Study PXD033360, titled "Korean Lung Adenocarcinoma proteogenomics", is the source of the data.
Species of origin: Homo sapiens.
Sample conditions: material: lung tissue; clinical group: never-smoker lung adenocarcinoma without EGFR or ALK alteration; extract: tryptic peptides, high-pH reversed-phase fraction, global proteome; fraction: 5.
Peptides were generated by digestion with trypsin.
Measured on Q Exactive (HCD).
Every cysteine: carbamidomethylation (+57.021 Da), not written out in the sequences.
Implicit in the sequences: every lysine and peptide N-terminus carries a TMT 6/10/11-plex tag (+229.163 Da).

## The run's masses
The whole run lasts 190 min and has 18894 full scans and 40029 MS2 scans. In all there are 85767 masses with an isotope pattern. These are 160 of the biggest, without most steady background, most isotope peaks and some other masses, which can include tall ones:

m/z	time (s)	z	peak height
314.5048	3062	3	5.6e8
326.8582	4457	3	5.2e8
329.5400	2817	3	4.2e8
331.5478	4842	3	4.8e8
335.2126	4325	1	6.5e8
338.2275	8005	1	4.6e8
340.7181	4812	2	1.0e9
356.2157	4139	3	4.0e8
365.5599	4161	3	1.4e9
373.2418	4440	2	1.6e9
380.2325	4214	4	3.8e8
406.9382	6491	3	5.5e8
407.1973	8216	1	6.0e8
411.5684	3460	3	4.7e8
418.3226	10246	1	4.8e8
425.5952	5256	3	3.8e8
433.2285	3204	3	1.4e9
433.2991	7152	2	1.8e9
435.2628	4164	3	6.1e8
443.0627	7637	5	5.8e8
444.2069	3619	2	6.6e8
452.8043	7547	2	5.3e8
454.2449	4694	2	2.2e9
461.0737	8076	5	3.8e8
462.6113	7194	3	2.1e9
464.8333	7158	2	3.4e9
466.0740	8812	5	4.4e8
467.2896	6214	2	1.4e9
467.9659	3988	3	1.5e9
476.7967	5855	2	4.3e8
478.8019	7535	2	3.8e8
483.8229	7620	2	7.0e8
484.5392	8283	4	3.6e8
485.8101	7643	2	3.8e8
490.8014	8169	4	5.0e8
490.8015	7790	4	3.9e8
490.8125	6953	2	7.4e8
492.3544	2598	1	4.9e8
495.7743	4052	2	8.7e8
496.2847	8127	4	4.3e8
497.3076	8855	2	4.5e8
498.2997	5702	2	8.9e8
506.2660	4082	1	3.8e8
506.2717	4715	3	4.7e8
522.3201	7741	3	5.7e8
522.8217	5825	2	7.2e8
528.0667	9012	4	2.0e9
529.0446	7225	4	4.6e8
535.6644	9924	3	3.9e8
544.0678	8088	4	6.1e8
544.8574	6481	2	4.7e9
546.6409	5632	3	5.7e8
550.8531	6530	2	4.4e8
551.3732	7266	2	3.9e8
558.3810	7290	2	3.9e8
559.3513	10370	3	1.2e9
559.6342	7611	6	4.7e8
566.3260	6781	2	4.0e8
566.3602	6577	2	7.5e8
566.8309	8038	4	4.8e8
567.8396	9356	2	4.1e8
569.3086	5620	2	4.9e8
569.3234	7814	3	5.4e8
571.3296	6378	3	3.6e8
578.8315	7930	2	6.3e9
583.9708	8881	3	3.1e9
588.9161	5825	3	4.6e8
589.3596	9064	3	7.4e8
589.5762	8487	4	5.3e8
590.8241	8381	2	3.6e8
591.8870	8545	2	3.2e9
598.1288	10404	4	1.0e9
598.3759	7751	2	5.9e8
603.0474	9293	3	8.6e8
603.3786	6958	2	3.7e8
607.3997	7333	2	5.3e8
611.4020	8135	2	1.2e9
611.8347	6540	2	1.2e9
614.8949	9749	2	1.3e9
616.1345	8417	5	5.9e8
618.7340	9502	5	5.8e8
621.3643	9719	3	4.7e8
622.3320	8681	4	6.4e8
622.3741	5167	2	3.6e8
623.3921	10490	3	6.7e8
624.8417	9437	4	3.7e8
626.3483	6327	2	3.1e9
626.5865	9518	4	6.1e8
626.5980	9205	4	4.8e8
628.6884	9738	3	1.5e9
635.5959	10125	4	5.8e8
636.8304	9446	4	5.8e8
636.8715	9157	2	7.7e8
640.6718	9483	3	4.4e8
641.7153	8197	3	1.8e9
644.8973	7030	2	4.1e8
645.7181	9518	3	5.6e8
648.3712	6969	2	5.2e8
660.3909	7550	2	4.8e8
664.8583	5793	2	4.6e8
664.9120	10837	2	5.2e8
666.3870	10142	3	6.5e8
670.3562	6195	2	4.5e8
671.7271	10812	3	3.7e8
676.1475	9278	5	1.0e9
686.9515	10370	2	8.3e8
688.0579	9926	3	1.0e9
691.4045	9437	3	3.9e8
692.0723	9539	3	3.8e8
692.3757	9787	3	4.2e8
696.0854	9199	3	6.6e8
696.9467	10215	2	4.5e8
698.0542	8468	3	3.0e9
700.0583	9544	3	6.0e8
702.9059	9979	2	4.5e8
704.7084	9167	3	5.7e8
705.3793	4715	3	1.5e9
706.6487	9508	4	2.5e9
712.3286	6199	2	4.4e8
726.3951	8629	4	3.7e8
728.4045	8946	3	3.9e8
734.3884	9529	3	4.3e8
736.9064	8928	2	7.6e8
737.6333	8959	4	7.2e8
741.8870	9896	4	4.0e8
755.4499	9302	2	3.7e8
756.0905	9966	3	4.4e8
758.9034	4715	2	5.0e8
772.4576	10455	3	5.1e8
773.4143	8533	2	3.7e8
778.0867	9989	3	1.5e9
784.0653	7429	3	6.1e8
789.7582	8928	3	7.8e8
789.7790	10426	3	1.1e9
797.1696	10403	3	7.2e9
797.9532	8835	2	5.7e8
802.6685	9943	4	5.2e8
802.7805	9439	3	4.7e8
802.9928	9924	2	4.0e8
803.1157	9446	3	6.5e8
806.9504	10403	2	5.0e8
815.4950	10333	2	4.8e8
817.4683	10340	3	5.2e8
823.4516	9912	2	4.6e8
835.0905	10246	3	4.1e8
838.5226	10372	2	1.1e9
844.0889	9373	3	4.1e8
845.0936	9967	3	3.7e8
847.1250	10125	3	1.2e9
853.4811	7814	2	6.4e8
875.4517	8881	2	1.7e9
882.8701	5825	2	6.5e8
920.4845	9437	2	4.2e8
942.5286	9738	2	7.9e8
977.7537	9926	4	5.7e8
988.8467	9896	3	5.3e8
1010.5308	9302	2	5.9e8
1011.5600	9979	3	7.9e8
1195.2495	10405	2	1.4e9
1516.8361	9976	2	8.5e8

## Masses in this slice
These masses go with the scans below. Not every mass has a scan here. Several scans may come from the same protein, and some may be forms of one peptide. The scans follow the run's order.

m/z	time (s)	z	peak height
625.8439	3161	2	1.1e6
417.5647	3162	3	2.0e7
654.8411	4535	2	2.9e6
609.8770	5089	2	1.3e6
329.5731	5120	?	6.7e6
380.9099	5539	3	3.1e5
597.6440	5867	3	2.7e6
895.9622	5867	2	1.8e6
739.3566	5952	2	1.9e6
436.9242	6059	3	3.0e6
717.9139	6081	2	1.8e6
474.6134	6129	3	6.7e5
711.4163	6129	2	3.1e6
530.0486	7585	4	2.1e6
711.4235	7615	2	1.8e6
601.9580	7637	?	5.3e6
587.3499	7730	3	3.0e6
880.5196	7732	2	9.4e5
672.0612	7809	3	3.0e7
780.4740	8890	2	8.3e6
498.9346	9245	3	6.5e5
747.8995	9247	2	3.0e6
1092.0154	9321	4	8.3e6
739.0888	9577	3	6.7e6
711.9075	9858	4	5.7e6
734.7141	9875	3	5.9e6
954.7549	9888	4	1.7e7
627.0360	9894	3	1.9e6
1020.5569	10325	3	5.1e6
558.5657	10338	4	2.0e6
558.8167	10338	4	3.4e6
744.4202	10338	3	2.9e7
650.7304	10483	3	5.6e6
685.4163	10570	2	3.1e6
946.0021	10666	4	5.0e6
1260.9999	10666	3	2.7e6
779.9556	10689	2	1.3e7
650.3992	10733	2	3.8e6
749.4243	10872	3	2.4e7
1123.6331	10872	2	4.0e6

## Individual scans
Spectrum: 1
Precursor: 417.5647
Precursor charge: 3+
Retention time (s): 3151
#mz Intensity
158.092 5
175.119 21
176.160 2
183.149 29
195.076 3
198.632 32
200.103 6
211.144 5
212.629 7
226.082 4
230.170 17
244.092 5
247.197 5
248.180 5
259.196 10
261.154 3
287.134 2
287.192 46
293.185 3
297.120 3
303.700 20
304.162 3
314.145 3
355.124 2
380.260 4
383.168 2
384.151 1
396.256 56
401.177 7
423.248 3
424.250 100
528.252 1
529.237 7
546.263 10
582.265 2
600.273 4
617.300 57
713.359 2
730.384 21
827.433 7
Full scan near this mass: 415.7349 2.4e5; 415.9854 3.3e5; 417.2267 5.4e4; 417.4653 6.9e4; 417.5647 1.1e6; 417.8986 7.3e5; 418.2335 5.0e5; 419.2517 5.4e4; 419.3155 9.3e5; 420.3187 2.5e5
ID: GHPLAQNER
ID confidence: 0.99
Peak identities: y1 +R 175.12, y2 +E 304.16, y4 +QN 546.26, y5 +A 617.30, y6 +L 730.38, y7 +P 827.43, b1 +G 287.19, b2 +H 424.25, b2 2+ 212.63, b3 2+ +P 261.15, y1-NH3 158.09, y2-NH3 287.13, y3-NH3 401.18, y4-H2O 528.25, y4-NH3 529.24, y5-NH3 600.27, y6-NH3 713.36, a1 259.20, a2 396.26, PL-CO internal 183.15, AQ internal 200.10, PL internal 211.14, NE-H2O internal 226.08, NE internal 244.09, AQN internal 314.15, cleaved tag 230.17

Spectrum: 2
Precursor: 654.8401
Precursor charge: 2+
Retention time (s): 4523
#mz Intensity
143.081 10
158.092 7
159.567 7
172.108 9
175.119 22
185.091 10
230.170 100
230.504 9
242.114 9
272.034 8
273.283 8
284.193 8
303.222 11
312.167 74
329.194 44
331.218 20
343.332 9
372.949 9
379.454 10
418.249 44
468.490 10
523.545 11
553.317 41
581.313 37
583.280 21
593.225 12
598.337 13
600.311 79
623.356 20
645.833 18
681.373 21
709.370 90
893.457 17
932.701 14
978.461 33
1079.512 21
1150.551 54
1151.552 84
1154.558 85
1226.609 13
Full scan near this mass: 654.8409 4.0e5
ID: TSYQPSSPGR
ID confidence: 0.99
Peak identities: y1 +R 175.12, y3 +PG 329.19, y6 +PSS 600.31, y9 +SYQ 978.46, b1 +T 331.22, b2 +S 418.25, b3 +Y 581.31, b4 +Q 709.37, b6 +PS 893.46, y1-NH3 158.09, y3-NH3 312.17, y6-NH3 583.28, a1 303.22, a3 553.32, a4 681.37, precursor-H2O 2+ 645.83, PS internal 185.09, SPG internal 242.11, cleaved tag 230.17

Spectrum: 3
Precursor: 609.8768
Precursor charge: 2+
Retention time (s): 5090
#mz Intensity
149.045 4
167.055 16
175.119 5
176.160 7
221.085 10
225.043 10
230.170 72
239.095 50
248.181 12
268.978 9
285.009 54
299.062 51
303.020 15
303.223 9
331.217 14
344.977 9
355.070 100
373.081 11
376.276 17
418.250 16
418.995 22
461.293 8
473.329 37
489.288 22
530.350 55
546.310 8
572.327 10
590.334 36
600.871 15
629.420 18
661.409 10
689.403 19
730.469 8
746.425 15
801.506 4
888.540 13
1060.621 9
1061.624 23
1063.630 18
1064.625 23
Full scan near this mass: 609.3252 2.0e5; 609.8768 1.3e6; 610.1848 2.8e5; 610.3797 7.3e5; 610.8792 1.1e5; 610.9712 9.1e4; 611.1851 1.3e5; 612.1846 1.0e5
ID: TSATVGPK
ID confidence: 0.99
Peak identities: y1 +K 376.28, y2 +P 473.33, y3 +G 530.35, y4 +V 629.42, y5 +T 730.47, y6 +A 801.51, y7 +S 888.54, b1 +T 331.22, b2 +S 418.25, b3 +A 489.29, b4 +T 590.33, b5 +V 689.40, b6 +G 746.43, b4-H2O 572.33, a1 303.22, a3 461.29, a5 661.41, precursor-H2O 2+ 600.87, cleaved tag 230.17

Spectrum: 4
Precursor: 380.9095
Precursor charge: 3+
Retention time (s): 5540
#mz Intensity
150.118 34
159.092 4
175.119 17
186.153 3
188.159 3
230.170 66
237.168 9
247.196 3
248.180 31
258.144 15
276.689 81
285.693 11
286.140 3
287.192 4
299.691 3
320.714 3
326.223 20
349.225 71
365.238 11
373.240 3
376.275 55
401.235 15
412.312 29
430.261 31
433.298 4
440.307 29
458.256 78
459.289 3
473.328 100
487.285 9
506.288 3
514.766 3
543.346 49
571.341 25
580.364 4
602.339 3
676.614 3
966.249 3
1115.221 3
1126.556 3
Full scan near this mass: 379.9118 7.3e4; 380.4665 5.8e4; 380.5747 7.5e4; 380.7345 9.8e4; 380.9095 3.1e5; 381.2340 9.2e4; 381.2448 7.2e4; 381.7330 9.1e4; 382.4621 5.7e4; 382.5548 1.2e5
ID: GGGGLPPK
ID confidence: 0.99
Peak identities: y1 +K 376.28, y2 +P 473.33, y2 2+ 237.17, y3 2+ +P 285.69, b1 +G 287.19, b3 +GG 401.24, b4 +G 458.26, b5 +L 571.34, a3 373.24, a4 430.26, a5 543.35, cleaved tag 230.17

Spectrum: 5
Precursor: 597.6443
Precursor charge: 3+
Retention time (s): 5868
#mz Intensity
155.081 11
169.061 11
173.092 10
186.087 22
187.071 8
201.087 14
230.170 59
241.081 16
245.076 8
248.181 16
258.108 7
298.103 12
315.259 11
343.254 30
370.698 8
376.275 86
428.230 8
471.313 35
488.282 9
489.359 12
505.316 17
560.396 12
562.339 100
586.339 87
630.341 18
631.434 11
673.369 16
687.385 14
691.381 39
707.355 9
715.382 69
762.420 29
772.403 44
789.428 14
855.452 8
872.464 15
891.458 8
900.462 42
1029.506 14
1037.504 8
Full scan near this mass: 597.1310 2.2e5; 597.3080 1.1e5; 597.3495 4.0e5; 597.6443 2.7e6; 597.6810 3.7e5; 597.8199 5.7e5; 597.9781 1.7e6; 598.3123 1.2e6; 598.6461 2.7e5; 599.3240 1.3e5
ID: LQDEGQEAEGEK
ID confidence: 0.99
Peak identities: y1 +K 376.28, y2 +E 505.32, y3 +G 562.34, y4 +E 691.38, y5 +A 762.42, y6 +E 891.46, b1 +L 343.25, b2 +Q 471.31, b3 +D 586.34, b4 +E 715.38, b5 +G 772.40, b6 +Q 900.46, b7 +E 1029.51, y4-H2O 673.37, a1 315.26, a4 687.39, a6 872.46, EG-H2O internal 169.06, EA-CO internal 173.09, GQ internal 186.09, EG internal 187.07, EA internal 201.09, DE internal 245.08, QE internal 258.11, cleaved tag 230.17

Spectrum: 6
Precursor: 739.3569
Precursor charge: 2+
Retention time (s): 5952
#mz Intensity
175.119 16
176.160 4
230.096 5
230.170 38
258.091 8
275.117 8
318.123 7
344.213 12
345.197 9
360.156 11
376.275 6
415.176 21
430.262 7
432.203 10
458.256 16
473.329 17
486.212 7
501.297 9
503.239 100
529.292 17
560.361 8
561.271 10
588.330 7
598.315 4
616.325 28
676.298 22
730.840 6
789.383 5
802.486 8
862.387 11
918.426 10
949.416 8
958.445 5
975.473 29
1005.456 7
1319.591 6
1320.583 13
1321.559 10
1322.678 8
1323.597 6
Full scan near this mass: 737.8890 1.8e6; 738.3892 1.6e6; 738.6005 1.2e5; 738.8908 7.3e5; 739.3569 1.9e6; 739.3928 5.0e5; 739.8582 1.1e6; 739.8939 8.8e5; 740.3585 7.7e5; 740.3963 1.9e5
ID: NNASPFDAPCR
ID confidence: 0.99
Peak identities: y1 +R 175.12, y3 +PC 432.20, y4 +A 503.24, y7 +PFD 862.39, y8 +S 949.42, b1 +N 344.21, b2 +N 458.26, b3 +A 529.29, b4 +S 616.33, b7 +PFD 975.47, y2-NH3 318.12, y3-NH3 415.18, y4-NH3 486.21, b4-H2O 598.32, b7-NH3 958.45, a2 430.26, a3 501.30, a4 588.33, precursor-NH3 2+ 730.84, PC-CO internal 230.10, PC internal 258.09, PFD internal 360.16, cleaved tag 230.17

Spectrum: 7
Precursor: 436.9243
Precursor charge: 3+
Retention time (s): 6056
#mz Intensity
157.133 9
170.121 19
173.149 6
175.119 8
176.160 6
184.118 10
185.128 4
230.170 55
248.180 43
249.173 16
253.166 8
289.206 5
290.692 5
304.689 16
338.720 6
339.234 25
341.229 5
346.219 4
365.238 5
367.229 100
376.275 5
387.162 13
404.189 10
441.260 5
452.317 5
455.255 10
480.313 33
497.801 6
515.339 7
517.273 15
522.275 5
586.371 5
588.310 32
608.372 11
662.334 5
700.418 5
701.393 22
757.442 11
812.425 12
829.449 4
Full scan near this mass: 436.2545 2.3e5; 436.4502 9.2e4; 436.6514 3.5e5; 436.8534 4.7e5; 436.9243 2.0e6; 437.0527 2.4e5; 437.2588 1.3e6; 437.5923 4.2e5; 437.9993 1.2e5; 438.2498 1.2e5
ID: HLQLAIRND
ID confidence: 0.99
Peak identities: y3 +RND 404.19, y4 +I 517.27, y5 +A 588.31, y6 +L 701.39, y7 +Q 829.45, b1 +H 367.23, b1 2+ 184.12, b2 +L 480.31, b3 +Q 608.37, b3 2+ 304.69, y3-NH3 387.16, y7-NH3 812.43, a1 339.23, a2 452.32, LA-CO internal 157.13, LA internal 185.13, AIR internal 341.23, cleaved tag 230.17

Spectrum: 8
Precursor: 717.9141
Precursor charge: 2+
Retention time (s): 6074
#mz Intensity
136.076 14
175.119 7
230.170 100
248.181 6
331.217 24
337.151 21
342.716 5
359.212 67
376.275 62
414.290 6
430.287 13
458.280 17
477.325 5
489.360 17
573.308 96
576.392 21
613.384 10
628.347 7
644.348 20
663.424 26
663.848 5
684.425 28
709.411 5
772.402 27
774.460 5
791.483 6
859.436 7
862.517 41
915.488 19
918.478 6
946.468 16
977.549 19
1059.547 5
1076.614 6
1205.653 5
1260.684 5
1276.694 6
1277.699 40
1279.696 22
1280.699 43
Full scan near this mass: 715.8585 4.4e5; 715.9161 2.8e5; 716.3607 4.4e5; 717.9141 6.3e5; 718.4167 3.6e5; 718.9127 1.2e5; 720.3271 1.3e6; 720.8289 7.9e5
ID: EVDAQSSLK
ID confidence: 0.99
Peak identities: y1 +K 376.28, y2 +L 489.36, y3 +S 576.39, y4 +S 663.42, y5 +Q 791.48, y6 +A 862.52, y7 +D 977.55, y8 +V 1076.61, b1 +E 359.21, b2 +V 458.28, b3 +D 573.31, b4 +A 644.35, b5 +Q 772.40, b6 +S 859.44, b7 +S 946.47, b8 +L 1059.55, y5-NH3 774.46, a1 331.22, a2 430.29, a7 918.48, cleaved tag 230.17

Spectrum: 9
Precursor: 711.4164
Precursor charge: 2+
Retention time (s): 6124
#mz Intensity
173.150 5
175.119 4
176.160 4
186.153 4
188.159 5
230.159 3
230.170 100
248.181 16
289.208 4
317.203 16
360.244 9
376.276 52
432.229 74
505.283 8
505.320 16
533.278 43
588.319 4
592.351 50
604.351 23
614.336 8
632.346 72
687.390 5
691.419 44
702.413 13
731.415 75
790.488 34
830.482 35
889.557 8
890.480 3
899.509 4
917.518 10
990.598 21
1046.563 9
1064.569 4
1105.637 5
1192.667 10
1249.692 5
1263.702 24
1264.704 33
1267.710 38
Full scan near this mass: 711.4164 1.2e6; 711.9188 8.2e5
ID: SDTVVVSEK
ID confidence: 0.99
Peak identities: y1 +K 376.28, y2 +E 505.32, y3 +S 592.35, y4 +V 691.42, y5 +V 790.49, y6 +V 889.56, y7 +T 990.60, y8 +D 1105.64, b1 +S 317.20, b2 +D 432.23, b3 +T 533.28, b4 +V 632.35, b5 +V 731.42, b6 +V 830.48, b7 +S 917.52, b8 +E 1046.56, b4-H2O 614.34, b7-H2O 899.51, a1 289.21, a3 505.28, a4 604.35, precursor-H2O 2+ 702.41, cleaved tag 230.17

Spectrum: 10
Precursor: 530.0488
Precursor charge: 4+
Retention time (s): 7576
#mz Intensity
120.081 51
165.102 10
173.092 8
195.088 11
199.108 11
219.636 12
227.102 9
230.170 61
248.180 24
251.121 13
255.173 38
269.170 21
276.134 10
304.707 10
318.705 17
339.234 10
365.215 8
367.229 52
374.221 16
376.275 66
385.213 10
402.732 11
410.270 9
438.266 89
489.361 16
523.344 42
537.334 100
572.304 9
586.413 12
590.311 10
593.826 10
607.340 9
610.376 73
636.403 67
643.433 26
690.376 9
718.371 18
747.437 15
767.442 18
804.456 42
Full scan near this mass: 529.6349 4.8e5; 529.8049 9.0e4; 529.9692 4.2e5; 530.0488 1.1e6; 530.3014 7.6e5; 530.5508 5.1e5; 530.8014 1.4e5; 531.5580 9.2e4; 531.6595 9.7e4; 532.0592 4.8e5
ID: HAVVMFQTAVGHSFK
ID confidence: 0.99
Peak identities: y1 +K 376.28, y2 +F 523.34, y3 +S 610.38, y4 +H 747.44, y4 2+ 374.22, y5 +G 804.46, y5 2+ 402.73, b1 +H 367.23, b2 +A 438.27, b2 2+ 219.64, b3 +V 537.33, b3 2+ 269.17, b4 +V 636.40, b4 2+ 318.71, b5 +M 767.44, y4-H2O 2+ 365.22, y9-NH3 2+ 593.83, a1 339.23, a2 410.27, TA internal 173.09, GH internal 195.09, FQ internal 276.13, Imm-F 120.08, cleaved tag 230.17

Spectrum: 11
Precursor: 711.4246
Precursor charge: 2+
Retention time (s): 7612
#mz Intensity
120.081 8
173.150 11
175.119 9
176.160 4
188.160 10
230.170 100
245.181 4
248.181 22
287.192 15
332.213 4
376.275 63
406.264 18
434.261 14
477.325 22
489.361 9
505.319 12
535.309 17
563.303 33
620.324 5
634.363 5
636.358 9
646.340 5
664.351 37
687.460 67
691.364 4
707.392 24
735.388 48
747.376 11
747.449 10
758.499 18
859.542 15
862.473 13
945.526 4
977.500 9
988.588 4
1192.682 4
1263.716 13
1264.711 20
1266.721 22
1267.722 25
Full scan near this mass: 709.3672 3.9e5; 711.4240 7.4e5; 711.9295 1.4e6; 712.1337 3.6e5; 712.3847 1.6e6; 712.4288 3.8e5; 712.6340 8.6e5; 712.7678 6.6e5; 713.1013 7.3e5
ID: GFETAPLTK
ID confidence: 0.99
Peak identities: y1 +K 376.28, y2 +T 477.33, y4 +PL 687.46, y5 +A 758.50, y6 +T 859.54, y7 +E 988.59, b1 +G 287.19, b2 +F 434.26, b3 +E 563.30, b4 +T 664.35, b5 +A 735.39, b7 +PL 945.53, b4-H2O 646.34, a2 406.26, a3 535.31, a4 636.36, a5 707.39, Imm-F 120.08, cleaved tag 230.17

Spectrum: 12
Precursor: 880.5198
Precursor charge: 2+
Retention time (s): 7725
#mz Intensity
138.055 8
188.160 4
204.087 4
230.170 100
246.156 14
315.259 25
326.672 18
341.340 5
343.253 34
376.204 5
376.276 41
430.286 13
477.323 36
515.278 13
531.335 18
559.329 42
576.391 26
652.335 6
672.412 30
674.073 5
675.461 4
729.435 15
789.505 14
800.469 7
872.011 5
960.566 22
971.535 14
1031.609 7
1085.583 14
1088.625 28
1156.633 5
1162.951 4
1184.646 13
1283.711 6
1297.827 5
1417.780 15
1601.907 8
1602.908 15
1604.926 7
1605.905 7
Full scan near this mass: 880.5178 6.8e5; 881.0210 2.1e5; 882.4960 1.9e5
ID: ISELGAGNGGVVTK
ID confidence: 0.99
Peak identities: y1 +K 376.28, y2 +T 477.32, y3 +V 576.39, y4 +V 675.46, y6 +GG 789.51, y8 +GN 960.57, y9 +A 1031.61, y10 +G 1088.63, y13 +SEL 1417.78, b1 +I 343.25, b2 +S 430.29, b3 +E 559.33, b4 +L 672.41, b5 +G 729.44, b6 +A 800.47, b8 +GN 971.54, b10 +GG 1085.58, b11 +V 1184.65, b12 +V 1283.71, a1 315.26, a3 531.34, precursor-NH3 2+ 872.01, cleaved tag 230.17

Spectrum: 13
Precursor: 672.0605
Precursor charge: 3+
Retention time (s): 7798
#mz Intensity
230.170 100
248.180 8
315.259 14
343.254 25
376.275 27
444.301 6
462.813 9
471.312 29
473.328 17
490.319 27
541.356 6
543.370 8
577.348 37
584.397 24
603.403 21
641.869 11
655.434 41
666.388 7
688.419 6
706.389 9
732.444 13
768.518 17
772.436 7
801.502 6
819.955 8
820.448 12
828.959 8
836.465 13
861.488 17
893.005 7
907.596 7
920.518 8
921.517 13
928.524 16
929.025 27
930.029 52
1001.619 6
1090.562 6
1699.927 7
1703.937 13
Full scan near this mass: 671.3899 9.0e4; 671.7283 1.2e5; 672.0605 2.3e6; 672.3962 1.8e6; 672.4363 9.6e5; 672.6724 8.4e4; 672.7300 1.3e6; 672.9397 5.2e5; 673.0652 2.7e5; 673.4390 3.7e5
ID: LQLAIRNDEELNK
ID confidence: 0.99
Peak identities: y1 +K 376.28, y2 +N 490.32, y3 +L 603.40, y4 +E 732.44, y5 +E 861.49, y7 +ND 1090.56, y11 2+ 772.44, y12 2+ +Q 836.47, b1 +L 343.25, b2 +Q 471.31, b3 +L 584.40, b4 +A 655.43, b5 +I 768.52, b6 2+ +R 462.81, b8 2+ +ND 577.35, b9 2+ +E 641.87, b10 2+ +E 706.39, b12 2+ +LN 819.96, b6-NH3 907.60, a1 315.26, precursor-NH3 3+ 666.39, cleaved tag 230.17

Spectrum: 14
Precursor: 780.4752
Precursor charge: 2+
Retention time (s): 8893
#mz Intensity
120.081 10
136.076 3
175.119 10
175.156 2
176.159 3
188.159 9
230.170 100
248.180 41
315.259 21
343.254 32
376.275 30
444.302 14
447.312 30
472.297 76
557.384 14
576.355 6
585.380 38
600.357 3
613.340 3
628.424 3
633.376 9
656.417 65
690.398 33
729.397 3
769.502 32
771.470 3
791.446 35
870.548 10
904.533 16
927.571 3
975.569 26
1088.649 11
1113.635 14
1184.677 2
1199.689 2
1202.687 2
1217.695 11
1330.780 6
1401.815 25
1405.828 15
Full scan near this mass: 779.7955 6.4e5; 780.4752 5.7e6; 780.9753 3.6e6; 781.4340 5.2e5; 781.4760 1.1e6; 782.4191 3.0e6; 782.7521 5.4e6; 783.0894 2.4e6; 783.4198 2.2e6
ID: LELALTGGEAK
ID confidence: 0.99
Peak identities: y1 +K 376.28, y2 +A 447.31, y3 +E 576.36, y4 +G 633.38, y5 +G 690.40, y6 +T 791.45, y7 +L 904.53, y8 +A 975.57, y9 +L 1088.65, y10 +E 1217.70, b1 +L 343.25, b2 +E 472.30, b3 +L 585.38, b4 +A 656.42, b5 +L 769.50, b6 +T 870.55, b7 +G 927.57, b9 +GE 1113.64, b10 +A 1184.68, y10-H2O 1199.69, a1 315.26, a2 444.30, a3 557.38, a4 628.42, precursor-H2O 2+ 771.47, cleaved tag 230.17

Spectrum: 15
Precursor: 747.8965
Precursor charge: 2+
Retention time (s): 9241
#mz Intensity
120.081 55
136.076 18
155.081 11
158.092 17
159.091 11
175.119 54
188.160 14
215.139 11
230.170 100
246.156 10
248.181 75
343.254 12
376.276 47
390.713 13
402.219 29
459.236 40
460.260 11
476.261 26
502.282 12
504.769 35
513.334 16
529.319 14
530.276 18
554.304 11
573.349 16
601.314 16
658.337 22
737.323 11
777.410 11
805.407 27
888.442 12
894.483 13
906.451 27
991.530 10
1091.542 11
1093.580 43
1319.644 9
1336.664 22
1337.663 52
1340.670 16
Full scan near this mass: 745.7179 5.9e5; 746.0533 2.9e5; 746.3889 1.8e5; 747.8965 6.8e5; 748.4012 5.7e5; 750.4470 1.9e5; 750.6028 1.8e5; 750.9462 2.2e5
ID: GDGAAGFTLPGFR
ID confidence: 0.99
Peak identities: y1 +R 175.12, y4 +PGF 476.26, y8 894.48, y11 +GAA 1093.58, b2 +GD 402.22, b3 +G 459.24, b4 +A 530.28, b5 +A 601.31, b6 +G 658.34, b7 +F 805.41, b8 +T 906.45, y1-NH3 158.09, b8-H2O 888.44, a4 502.28, a7 777.41, PG internal 155.08, TL internal 215.14, Imm-F 120.08, cleaved tag 230.17

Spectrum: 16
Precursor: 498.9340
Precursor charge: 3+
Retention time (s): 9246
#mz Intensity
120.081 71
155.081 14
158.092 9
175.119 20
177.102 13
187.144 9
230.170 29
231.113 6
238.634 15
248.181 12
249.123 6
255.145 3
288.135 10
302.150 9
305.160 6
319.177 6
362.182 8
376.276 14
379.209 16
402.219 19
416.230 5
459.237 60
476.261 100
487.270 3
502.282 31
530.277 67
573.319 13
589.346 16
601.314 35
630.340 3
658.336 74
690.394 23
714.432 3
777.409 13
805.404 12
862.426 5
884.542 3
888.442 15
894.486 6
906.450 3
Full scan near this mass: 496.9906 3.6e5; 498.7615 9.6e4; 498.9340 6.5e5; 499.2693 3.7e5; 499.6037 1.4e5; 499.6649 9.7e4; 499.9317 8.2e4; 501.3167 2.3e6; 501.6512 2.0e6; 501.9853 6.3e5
Same neutral mass as scan 15, in a different charge state and at about the same time. Recurring here: that scan's b4, b5, b6, b7, b8, y1, y4 and y8.
ID: GDGAAGFTLPGFR
ID confidence: 0.99
Peak identities: y1 +R 175.12, y3 +GF 379.21, y4 +P 476.26, y4 2+ 238.63, y5 +L 589.35, y6 +T 690.39, y8 +GF 894.49, b2 +GD 402.22, b3 +G 459.24, b4 +A 530.28, b5 +A 601.31, b6 +G 658.34, b7 +F 805.40, b8 +T 906.45, y1-NH3 158.09, y2-NH3 305.16, y3-NH3 362.18, b8-H2O 888.44, a4 502.28, a5 573.32, a6 630.34, a7 777.41, PG internal 155.08, FT-H2O internal 231.11, FT internal 249.12, PGF internal 302.15, Imm-F 120.08, cleaved tag 230.17

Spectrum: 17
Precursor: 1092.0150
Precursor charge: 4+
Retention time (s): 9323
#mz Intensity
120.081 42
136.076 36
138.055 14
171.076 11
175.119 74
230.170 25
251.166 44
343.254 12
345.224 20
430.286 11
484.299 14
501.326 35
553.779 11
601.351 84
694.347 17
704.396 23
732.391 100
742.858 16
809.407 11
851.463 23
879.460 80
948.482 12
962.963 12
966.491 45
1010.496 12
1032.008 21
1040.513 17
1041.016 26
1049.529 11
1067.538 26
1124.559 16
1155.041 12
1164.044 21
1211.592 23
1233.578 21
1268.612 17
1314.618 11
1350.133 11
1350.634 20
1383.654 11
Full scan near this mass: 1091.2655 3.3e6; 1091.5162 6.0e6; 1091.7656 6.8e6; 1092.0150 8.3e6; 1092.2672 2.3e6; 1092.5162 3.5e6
ID: LSGNMFSTGSGNTYAYGVMDSGYRPN[+0.9840]LSPEEAYDLGRR picked at isotope +2
ID confidence: 0.35
Alternatives: LSGNMFSTGSGNTYAYGVMDSGYRPNLSPEEAYDLGRR picked at isotope +3, 0.30; LSGNMFSTGSGN[+0.9840]TYAYGVMDSGYRPNLSPEEAYDLGRR picked at isotope +2, 0.25
A deamidated peptide is hard to tell from a heavier isotope of the unmodified one.
Peak identities for the first candidate: y1 +R 175.12, y4 +LGR 501.33, y4 2+ 251.17, y20 2+ 1164.04, b1 +L 343.25, b2 +S 430.29, b4 +GN 601.35, b5 +M 732.39, b6 +F 879.46, b7 +S 966.49, b8 +T 1067.54, b9 +G 1124.56, b10 +S 1211.59, b11 +G 1268.61, y4-NH3 484.30, y18-H2O 2+ 1032.01, y20-H2O 2+ 1155.04, y22-NH3 2+ 1233.58, y23-H2O 2+ 1314.62, y24-H2O 2+ 1350.13, b7-H2O 948.48, b8-H2O 1049.53, a5 704.40, a6 851.46, Imm-F 120.08, Imm-Y 136.08, cleaved tag 230.17, y24-H2O 2+ M+1 1350.63

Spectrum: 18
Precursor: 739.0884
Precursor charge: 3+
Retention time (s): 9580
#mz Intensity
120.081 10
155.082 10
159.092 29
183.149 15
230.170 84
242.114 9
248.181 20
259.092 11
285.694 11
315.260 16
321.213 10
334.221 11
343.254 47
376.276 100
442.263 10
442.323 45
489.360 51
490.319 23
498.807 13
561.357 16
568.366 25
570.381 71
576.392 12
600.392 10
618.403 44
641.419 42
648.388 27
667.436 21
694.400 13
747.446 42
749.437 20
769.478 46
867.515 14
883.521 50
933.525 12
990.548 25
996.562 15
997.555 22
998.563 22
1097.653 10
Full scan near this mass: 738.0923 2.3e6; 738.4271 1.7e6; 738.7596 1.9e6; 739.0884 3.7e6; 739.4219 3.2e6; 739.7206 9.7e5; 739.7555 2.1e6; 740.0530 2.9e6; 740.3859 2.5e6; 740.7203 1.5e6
ID: LVQAQNLTQGWEEIK
ID confidence: 0.99
Peak identities: y1 +K 376.28, y2 +I 489.36, y3 +E 618.40, y4 +E 747.45, y5 +W 933.53, y6 +G 990.55, b1 +L 343.25, b2 +V 442.32, b3 +Q 570.38, b4 +A 641.42, b5 +Q 769.48, b6 +N 883.52, b8 +LT 1097.65, y3-H2O 600.39, a1 315.26, EE internal 259.09, Imm-W 159.09, cleaved tag 230.17

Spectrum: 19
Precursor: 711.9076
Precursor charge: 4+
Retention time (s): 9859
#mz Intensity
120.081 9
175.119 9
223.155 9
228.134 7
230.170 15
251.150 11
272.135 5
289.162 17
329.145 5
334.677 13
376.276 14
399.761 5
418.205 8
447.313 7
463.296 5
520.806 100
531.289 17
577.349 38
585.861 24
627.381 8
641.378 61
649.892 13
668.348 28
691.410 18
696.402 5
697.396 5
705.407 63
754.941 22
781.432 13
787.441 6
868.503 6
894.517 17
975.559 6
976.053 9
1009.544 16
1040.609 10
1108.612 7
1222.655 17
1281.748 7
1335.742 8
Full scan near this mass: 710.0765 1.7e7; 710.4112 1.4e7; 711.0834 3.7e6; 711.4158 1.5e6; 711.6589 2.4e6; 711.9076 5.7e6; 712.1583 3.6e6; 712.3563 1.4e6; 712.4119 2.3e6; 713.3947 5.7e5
ID: GGRVNIVDLQQVINVDLIHIENR picked at isotope +1
ID confidence: 0.99
Peak identities: y1 +R 175.12, y2 +N 289.16, y3 +E 418.21, y4 +I 531.29, y5 +H 668.35, y5 2+ 334.68, y6 +I 781.43, y7 +L 894.52, y8 +D 1009.54, y9 +V 1108.61, y10 +N 1222.66, y11 +I 1335.74, b7 2+ 463.30, b8 +D 1040.61, b8 2+ 520.81, b9 2+ +L 577.35, b10 +Q 1281.75, b10 2+ 641.38, b11 2+ +Q 705.41, b12 2+ +V 754.94, b14 2+ +IN 868.50, b16 2+ +VD 975.56, y2-NH3 272.14, b5-NH3 696.40, IH-CO internal 223.16, NI internal 228.13, IH internal 251.15, NVD internal 329.15, cleaved tag 230.17, b16 2+ M+1 976.05

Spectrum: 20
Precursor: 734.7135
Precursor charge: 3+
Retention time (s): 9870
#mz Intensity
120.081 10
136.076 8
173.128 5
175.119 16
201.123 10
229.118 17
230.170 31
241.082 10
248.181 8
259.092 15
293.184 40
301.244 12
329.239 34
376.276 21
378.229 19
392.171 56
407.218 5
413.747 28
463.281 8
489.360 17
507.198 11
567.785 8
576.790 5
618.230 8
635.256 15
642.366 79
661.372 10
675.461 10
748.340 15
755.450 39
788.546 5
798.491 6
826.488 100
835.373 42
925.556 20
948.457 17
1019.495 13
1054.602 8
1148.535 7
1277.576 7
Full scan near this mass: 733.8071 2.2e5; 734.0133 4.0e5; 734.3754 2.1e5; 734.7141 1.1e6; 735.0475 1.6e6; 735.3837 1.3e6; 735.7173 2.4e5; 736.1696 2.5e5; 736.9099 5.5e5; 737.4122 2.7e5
ID: VPTDLAVEEALSLQDGCR
ID confidence: 0.99
Peak identities: y1 +R 175.12, y3 +GC 392.17, y4 +D 507.20, y5 +Q 635.26, y6 +L 748.34, y7 +S 835.37, y8 +L 948.46, y9 +A 1019.50, y10 +E 1148.54, y11 +E 1277.58, b1 +V 329.24, b4 +PTD 642.37, b5 +L 755.45, b6 +A 826.49, b7 +V 925.56, b8 +E 1054.60, y5-NH3 618.23, a1 301.24, a6 798.49, LS-CO internal 173.13, LS internal 201.12, DL internal 229.12, EE-H2O internal 241.08, EE internal 259.09, cleaved tag 230.17

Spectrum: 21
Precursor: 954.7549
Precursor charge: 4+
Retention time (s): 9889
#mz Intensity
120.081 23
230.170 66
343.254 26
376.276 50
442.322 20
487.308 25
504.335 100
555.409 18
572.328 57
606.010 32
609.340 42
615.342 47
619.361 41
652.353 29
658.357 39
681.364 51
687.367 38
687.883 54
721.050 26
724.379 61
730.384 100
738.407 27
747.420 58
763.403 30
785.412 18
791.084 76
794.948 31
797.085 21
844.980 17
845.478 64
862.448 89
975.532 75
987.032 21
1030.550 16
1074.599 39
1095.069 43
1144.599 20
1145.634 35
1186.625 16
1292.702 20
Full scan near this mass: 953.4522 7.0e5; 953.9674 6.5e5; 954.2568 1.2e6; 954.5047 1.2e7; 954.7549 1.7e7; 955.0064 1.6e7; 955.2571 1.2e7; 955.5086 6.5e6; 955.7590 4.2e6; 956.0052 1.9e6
ID: IVIFTQGRDDTIM[+15.9949]ATESEVTAFAVLDQDQK
ID confidence: 0.90
Peak identities: y1 +K 376.28, y2 +Q 504.34, y3 +D 619.36, y4 +Q 747.42, y5 +D 862.45, y6 +L 975.53, y7 +V 1074.60, y8 +A 1145.63, y9 +F 1292.70, b1 +I 343.25, b2 +V 442.32, b3 +I 555.41, b10 2+ 687.88, b11 2+ +T 738.41, b12 2+ +I 794.95, y2-NH3 487.31, y11-NH3 2+ 724.38, Imm-F 120.08, cleaved tag 230.17

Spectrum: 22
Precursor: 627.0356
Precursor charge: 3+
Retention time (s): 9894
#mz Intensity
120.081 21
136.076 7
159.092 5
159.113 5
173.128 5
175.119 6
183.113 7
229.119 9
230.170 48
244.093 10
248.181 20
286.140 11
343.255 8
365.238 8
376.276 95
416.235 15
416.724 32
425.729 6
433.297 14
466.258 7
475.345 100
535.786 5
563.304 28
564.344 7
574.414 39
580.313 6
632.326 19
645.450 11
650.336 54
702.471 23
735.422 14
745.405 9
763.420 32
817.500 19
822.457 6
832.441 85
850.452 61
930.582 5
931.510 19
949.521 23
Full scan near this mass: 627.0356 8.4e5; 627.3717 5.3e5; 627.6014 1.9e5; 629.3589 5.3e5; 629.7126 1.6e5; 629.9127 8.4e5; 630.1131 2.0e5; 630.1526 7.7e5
ID: GEFSLSVLDGAVVK
ID confidence: 0.99
Peak identities: y1 +K 376.28, y2 +V 475.35, y3 +V 574.41, y4 +A 645.45, y5 +G 702.47, y6 +D 817.50, y7 +L 930.58, b2 +GE 416.24, b3 +F 563.30, b4 +S 650.34, b5 +L 763.42, b6 +S 850.45, b7 +V 949.52, b4-H2O 632.33, b5-H2O 745.41, b6-H2O 832.44, b7-H2O 931.51, a5 735.42, a6 822.46, LD internal 229.12, DGA internal 244.09, LDG internal 286.14, Imm-F 120.08, cleaved tag 230.17

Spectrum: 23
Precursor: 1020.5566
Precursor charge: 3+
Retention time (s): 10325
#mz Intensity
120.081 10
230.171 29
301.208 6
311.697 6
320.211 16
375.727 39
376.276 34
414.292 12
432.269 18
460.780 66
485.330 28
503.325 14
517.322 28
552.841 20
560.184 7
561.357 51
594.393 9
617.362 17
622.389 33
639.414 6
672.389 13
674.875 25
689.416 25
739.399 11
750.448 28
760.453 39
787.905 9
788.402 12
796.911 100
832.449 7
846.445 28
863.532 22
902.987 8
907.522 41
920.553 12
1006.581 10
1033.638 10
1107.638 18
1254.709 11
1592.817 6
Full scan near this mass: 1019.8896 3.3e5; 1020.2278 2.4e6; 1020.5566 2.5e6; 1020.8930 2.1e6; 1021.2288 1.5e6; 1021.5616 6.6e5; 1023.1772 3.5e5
ID: ALAHQLGLAEDEDVLFTVFAQGQK picked at isotope +1
ID confidence: 0.99
Peak identities: y1 +K 376.28, y3 +GQ 561.36, y4 +Q 689.42, y5 +A 760.45, y6 +F 907.52, y7 +V 1006.58, y8 +T 1107.64, y9 +F 1254.71, b1 +A 301.21, b2 +L 414.29, b3 +A 485.33, b4 +H 622.39, b4 2+ 311.70, b5 +Q 750.45, b5 2+ 375.73, b6 +L 863.53, b6 2+ 432.27, b7 +G 920.55, b7 2+ 460.78, b8 +L 1033.64, b8 2+ 517.32, b9 2+ +A 552.84, b10 2+ +E 617.36, b11 2+ +D 674.88, b12 2+ +E 739.40, b13 +D 1592.82, b13 2+ 796.91, b14 2+ +V 846.45, b15 2+ +L 902.99, y4-NH3 672.39, b13-H2O 2+ 787.91, b13-NH3 2+ 788.40, a4 594.39, Imm-F 120.08, cleaved tag 230.17

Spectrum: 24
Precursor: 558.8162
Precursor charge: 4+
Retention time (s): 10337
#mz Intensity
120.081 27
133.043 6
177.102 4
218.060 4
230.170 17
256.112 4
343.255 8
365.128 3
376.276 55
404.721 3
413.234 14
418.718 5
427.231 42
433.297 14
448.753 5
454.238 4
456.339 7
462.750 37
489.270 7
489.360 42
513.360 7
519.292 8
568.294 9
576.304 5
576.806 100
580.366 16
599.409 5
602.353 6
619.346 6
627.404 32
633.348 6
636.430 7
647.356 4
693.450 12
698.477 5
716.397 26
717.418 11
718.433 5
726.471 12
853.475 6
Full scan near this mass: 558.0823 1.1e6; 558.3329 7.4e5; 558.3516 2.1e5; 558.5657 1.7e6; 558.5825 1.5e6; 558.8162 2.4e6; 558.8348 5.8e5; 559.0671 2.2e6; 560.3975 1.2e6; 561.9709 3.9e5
ID: MQINHAIDIICGFLK picked at isotope +1
ID confidence: 0.99
Peak identities: y1 +K 376.28, y2 +L 489.36, y3 +F 636.43, y4 +G 693.45, y5 +C 853.48, b2 +MQ 489.27, b3 +I 602.35, b4 +N 716.40, b5 2+ +H 427.23, b6 2+ +A 462.75, b7 2+ +I 519.29, b8 2+ +D 576.81, b9 2+ +I 633.35, b5-NH3 2+ 418.72, b6-NH3 2+ 454.24, b8-NH3 2+ 568.29, CG internal 218.06, CGF internal 365.13, Imm-F 120.08, Imm-C(cam) 133.04, cleaved tag 230.17

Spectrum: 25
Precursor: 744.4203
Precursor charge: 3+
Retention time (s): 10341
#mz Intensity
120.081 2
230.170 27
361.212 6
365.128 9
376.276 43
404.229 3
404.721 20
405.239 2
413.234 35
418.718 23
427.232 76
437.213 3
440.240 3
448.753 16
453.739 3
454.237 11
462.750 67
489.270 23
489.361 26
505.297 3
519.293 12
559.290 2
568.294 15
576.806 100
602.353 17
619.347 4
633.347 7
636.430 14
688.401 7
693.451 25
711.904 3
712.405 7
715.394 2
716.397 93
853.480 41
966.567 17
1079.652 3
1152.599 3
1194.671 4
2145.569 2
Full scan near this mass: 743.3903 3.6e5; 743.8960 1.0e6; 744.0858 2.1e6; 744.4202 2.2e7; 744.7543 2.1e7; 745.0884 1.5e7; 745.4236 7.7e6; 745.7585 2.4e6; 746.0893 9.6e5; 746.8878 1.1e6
ID: MQINHAIDIICGFLK
ID confidence: 0.99
Peak identities: y1 +K 376.28, y2 +L 489.36, y3 +F 636.43, y4 +G 693.45, y5 +C 853.48, y6 +I 966.57, y7 +I 1079.65, y8 +D 1194.67, b1 +M 361.21, b2 +Q 489.27, b3 +I 602.35, b4 +N 716.40, b5 2+ +H 427.23, b6 2+ +A 462.75, b7 2+ +I 519.29, b8 +D 1152.60, b8 2+ 576.81, b9 2+ +I 633.35, b5-NH3 2+ 418.72, b6-NH3 2+ 454.24, b8-NH3 2+ 568.29, a4 688.40, CGF internal 365.13, HAID internal 437.21, Imm-F 120.08, cleaved tag 230.17

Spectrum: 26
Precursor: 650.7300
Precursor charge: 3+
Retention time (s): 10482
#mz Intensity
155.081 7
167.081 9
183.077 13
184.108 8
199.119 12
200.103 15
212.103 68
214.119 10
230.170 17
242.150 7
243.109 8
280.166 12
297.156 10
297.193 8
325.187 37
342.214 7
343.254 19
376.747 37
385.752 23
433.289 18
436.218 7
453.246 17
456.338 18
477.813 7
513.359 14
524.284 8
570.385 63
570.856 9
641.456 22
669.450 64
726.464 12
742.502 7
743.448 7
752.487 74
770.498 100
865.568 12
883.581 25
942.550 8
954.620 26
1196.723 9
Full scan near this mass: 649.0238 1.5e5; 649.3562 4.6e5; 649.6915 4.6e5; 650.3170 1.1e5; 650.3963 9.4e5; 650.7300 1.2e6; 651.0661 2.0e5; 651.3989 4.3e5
ID: LLGGVTIAQGGVLPNIQA
ID confidence: 0.90
Peak identities: b1 +L 343.25, b2 +L 456.34, b3 +G 513.36, b4 +G 570.39, b5 +V 669.45, b6 +T 770.50, b7 +I 883.58, b8 +A 954.62, b11 +QGG 1196.72, y2-H2O 200.10, b6-H2O 752.49, b7-H2O 865.57, a5 641.46, a6 742.50, PN-CO internal 184.11, PN internal 212.10, GGV internal 214.12, IQ internal 242.15, QGG internal 243.11, LPN internal 325.19, PNIQ internal 453.25, cleaved tag 230.17

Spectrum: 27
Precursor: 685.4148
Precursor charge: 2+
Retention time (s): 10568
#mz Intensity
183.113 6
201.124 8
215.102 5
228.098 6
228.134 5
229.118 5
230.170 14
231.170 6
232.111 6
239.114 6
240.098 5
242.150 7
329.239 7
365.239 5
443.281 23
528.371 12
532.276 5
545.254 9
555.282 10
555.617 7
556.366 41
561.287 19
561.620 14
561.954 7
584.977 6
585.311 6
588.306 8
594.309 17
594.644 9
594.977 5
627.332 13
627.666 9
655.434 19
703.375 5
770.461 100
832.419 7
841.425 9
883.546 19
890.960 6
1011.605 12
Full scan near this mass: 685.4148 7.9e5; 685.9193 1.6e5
ID: VNIVDLQQVI
ID confidence: 0.99
Peak identities: y2 +VI 231.17, b1 +V 329.24, b2 +N 443.28, b3 +I 556.37, b4 +V 655.43, b5 +D 770.46, b6 +L 883.55, b7 +Q 1011.61, a3 528.37, DL-CO internal 201.12, VD internal 215.10, NI internal 228.13, DL internal 229.12, LQ internal 242.15, cleaved tag 230.17

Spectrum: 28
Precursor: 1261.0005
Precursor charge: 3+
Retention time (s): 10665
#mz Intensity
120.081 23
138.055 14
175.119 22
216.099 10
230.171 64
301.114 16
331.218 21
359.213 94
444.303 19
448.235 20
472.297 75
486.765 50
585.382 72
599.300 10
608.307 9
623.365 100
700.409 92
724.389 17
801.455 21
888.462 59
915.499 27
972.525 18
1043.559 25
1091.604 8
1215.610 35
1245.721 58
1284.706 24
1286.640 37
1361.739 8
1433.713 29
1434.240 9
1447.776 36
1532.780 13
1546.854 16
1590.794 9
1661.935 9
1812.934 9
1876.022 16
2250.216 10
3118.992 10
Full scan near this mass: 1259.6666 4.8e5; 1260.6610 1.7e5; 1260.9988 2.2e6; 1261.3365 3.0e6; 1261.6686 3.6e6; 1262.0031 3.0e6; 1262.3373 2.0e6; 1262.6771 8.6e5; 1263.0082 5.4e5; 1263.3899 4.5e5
ID: EIIDTNGAGDAFVGGFLSQLVSDKPLTECIR
ID confidence: 0.99
Peak identities: y1 +R 175.12, y3 +CI 448.24, y7 888.46, y8 +K 1245.72, y8 2+ 623.37, y10 +SD 1447.78, y10 2+ 724.39, y11 +V 1546.85, b1 +E 359.21, b2 +I 472.30, b3 +I 585.38, b4 +D 700.41, b5 +T 801.46, b6 +N 915.50, b7 +G 972.53, b8 +A 1043.56, b10 +GD 1215.61, b11 +A 1286.64, b12 +F 1433.71, b13 +V 1532.78, a1 331.22, a2 444.30, TN internal 216.10, GAGD internal 301.11, Imm-F 120.08, cleaved tag 230.17

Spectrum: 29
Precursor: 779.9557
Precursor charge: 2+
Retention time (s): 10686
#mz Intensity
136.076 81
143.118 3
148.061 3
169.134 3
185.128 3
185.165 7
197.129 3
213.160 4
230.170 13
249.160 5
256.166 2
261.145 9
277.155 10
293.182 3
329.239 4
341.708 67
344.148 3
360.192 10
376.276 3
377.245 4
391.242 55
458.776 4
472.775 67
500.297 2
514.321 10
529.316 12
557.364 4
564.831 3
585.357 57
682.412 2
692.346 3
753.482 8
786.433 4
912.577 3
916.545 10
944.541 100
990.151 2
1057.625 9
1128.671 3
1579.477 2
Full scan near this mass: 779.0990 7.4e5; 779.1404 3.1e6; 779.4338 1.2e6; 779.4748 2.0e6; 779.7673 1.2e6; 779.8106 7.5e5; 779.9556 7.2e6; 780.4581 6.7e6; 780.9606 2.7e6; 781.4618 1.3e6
ID: VGAGAPVYLAAVLE
ID confidence: 0.99
Peak identities: y1 +E 148.06, y2 +L 261.15, b1 +V 329.24, b4 +GAG 514.32, b5 +A 585.36, b6 +P 682.41, b8 +VY 944.54, b9 +L 1057.63, b10 +A 1128.67, a5 557.36, a8 916.55, PV-CO internal 169.13, LA internal 185.13, VL-CO internal 185.17, PV internal 197.13, VL internal 213.16, YL-CO internal 249.16, LAA internal 256.17, YL internal 277.16, PVY internal 360.19, Imm-Y 136.08, cleaved tag 230.17

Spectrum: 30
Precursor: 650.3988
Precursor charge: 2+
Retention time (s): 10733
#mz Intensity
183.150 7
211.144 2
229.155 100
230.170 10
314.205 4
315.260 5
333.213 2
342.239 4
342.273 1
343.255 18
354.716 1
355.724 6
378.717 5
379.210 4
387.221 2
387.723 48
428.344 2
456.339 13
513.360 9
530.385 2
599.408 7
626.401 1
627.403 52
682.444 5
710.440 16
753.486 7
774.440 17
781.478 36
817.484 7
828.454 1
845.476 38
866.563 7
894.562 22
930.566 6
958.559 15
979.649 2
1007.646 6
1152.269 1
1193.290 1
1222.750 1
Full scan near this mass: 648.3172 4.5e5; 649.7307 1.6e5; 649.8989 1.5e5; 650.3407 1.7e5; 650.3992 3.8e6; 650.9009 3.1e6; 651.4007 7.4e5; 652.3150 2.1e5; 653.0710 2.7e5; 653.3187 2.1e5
ID: LIGNM[+15.9949]ALLPI
ID confidence: 0.99
Peak identities: y2 +PI 229.16, y3 +L 342.24, b1 +L 343.26, b2 +I 456.34, b3 +G 513.36, b4 +N 627.40, b5 +M[+15.9949] 774.44, b6 +A 845.48, b7 +L 958.56, y2-H2O 211.14, b5-CH4SO 710.44, b6-CH4SO 781.48, b6-NH3 828.45, b7-CH4SO 894.56, b8-CH4SO 1007.65, a1 315.26, a2 428.34, a4 599.41, a6 817.48, a7 930.57, cleaved tag 230.17

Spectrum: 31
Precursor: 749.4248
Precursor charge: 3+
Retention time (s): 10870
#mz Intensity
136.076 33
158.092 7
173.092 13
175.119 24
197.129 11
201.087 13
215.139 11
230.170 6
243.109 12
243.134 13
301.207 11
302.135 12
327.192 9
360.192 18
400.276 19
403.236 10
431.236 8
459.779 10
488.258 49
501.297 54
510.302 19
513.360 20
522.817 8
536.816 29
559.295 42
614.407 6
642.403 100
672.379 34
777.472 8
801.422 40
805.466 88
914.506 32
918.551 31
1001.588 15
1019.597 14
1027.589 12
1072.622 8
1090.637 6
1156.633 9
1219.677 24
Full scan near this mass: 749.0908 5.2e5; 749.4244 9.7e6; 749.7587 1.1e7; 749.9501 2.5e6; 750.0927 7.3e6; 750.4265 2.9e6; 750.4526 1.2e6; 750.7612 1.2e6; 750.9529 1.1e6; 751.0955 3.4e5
ID: AVLEYLTAEILELAGNAAR
ID confidence: 0.99
Peak identities: y1 +R 175.12, y4 +NAA 431.24, y5 +G 488.26, y6 +A 559.30, y7 +L 672.38, y8 +E 801.42, y9 +L 914.51, y10 +I 1027.59, y11 +E 1156.63, b1 +A 301.21, b2 +V 400.28, b3 +L 513.36, b4 +E 642.40, b5 +Y 805.47, b6 +L 918.55, b7 +T 1019.60, b8 +A 1090.64, b9 +E 1219.68, y1-NH3 158.09, b7-H2O 1001.59, b8-H2O 1072.62, a4 614.41, a5 777.47, TA internal 173.09, LT-H2O internal 197.13, AE internal 201.09, LT internal 215.14, AGN internal 243.11, LE internal 243.13, TAE internal 302.14, Imm-Y 136.08, cleaved tag 230.17

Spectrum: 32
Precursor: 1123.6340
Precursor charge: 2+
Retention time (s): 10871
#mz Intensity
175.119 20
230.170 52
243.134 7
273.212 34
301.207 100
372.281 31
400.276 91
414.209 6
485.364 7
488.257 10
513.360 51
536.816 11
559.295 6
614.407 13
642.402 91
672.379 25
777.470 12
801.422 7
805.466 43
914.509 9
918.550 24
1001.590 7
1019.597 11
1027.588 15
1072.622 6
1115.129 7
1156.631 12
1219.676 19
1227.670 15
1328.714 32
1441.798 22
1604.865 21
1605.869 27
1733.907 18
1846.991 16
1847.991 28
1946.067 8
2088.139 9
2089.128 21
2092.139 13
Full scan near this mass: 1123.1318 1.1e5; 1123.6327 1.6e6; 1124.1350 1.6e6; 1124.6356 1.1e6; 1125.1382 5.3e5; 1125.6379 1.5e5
The same neutral mass as scan 31, at another charge and at about the same time. The peaks in common include that scan's y1, y5, y6, y7, y8, y9, y10 and y11.
ID: AVLEYLTAEILELAGNAAR
ID confidence: 0.99
Peak identities: y1 +R 175.12, y5 488.26, y6 +A 559.30, y7 +L 672.38, y8 +E 801.42, y9 +L 914.51, y10 +I 1027.59, y11 +E 1156.63, y12 +A 1227.67, y13 +T 1328.71, y14 +L 1441.80, y15 +Y 1604.87, y16 +E 1733.91, y17 +L 1846.99, y18 +V 1946.07, b1 +A 301.21, b2 +V 400.28, b3 +L 513.36, b4 +E 642.40, b5 +Y 805.47, b6 +L 918.55, b7 +T 1019.60, b9 +AE 1219.68, y4-NH3 414.21, b7-H2O 1001.59, b8-H2O 1072.62, a1 273.21, a2 372.28, a3 485.36, a4 614.41, a5 777.47, precursor-NH3 2+ 1115.13, LE internal 243.13, cleaved tag 230.17, y15 M+1 1605.87, y17 M+1 1847.99

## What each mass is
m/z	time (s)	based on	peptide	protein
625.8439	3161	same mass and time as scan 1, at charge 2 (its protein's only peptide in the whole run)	GHPLAQNER	SNX12 (or a close relative) (rests on one peptide)
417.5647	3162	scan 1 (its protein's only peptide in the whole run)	GHPLAQNER	SNX12 (or a close relative) (rests on one peptide)
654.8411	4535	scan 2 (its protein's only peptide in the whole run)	TSYQPSSPGR	TRIM29 (rests on one peptide)
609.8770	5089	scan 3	TSATVGPK	H2AX
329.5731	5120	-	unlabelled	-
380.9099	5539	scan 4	GGGGLPPK	DDX17
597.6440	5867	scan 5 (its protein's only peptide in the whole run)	LQDEGQEAEGEK	IFIT1 (or a close relative) (rests on one peptide)
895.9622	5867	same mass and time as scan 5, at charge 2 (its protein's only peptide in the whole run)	LQDEGQEAEGEK	IFIT1 (or a close relative) (rests on one peptide)
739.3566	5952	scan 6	NNASPFDAPCR	TM9SF1
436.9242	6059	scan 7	HLQLAIRND	H2AX (or a close relative)
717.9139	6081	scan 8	EVDAQSSLK	SYNE1
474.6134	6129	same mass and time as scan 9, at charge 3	SDTVVVSEK	UFL1
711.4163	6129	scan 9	SDTVVVSEK	UFL1
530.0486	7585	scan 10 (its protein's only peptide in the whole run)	HAVVMFQTAVGHSFK	LAMP3 (rests on one peptide)
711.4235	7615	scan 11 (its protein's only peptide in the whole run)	GFETAPLTK	ARHGEF6 (rests on one peptide)
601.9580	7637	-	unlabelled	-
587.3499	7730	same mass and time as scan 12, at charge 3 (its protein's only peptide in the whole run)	ISELGAGNGGVVTK	MAP2K2 (rests on one peptide)
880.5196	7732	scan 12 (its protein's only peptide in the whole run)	ISELGAGNGGVVTK	MAP2K2 (rests on one peptide)
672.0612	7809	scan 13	LQLAIRNDEELNK	H2AX (or a close relative)
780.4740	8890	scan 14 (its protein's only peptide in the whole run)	LELALTGGEAK	AKAP1 (rests on one peptide)
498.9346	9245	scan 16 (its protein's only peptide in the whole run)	GDGAAGFTLPGFR	MST1R (rests on one peptide)
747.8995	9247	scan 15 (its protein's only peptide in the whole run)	GDGAAGFTLPGFR	MST1R (rests on one peptide)
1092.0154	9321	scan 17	LSGNMFSTGSGNTYAYGVMDSGYRPN[+0.9840]LSPEEAYDLGRR picked at isotope +2 (uncertain)	PSMB8
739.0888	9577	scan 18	LVQAQNLTQGWEEIK	SYNE1
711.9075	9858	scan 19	GGRVNIVDLQQVINVDLIHIENR picked at isotope +1	UFL1
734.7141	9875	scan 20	VPTDLAVEEALSLQDGCR	SYNE1
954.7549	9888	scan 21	IVIFTQGRDDTIM[+15.9949]ATESEVTAFAVLDQDQK	ADK
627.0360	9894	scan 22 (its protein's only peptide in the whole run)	GEFSLSVLDGAVVK	FRK (rests on one peptide)
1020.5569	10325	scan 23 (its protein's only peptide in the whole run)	ALAHQLGLAEDEDVLFTVFAQGQK picked at isotope +1	PLXNA1 (rests on one peptide)
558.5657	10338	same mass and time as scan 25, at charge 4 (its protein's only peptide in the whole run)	MQINHAIDIICGFLK	OAS1 (rests on one peptide)
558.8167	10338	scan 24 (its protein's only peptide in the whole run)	MQINHAIDIICGFLK picked at isotope +1	OAS1 (rests on one peptide)
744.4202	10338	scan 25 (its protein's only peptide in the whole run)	MQINHAIDIICGFLK	OAS1 (rests on one peptide)
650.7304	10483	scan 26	LLGGVTIAQGGVLPNIQA	H2AX (or a close relative)
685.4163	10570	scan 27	VNIVDLQQVI	UFL1
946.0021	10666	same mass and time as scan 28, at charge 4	EIIDTNGAGDAFVGGFLSQLVSDKPLTECIR	ADK
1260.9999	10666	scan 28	EIIDTNGAGDAFVGGFLSQLVSDKPLTECIR	ADK
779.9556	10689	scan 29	VGAGAPVYLAAVLE	H2AX (or a close relative)
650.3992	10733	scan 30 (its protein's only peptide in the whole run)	LIGNM[+15.9949]ALLPI	ARPC3 (rests on one peptide)
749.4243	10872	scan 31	AVLEYLTAEILELAGNAAR	H2AX (or a close relative)
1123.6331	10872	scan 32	AVLEYLTAEILELAGNAAR	H2AX (or a close relative)

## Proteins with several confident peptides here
- Scans 3, 7, 13, 26, 29, 31 and 32: 6 peptides of Histone H2AX (H2AX, P16104). These scans cover residues 44-72, 83-114 and 121-128 of its 143 residues. 5 of the peptides could also come from a close relative.
- Scans 8, 18 and 20: 3 peptides of Nesprin-1 (SYNE1, Q8NF91). These scans cover residues 4122-4136, 4700-4717 and 6848-6856 of its 8797 residues.
- Scans 9, 19 and 27: 3 peptides of E3 UFM1-protein ligase 1 (UFL1, O94874). These scans cover residues 74-96 and 359-367 of its 794 residues.
- Scans 21 and 28: 2 peptides of Adenosine kinase (ADK, P55263). These scans cover residues 278-338 of its 362 residues.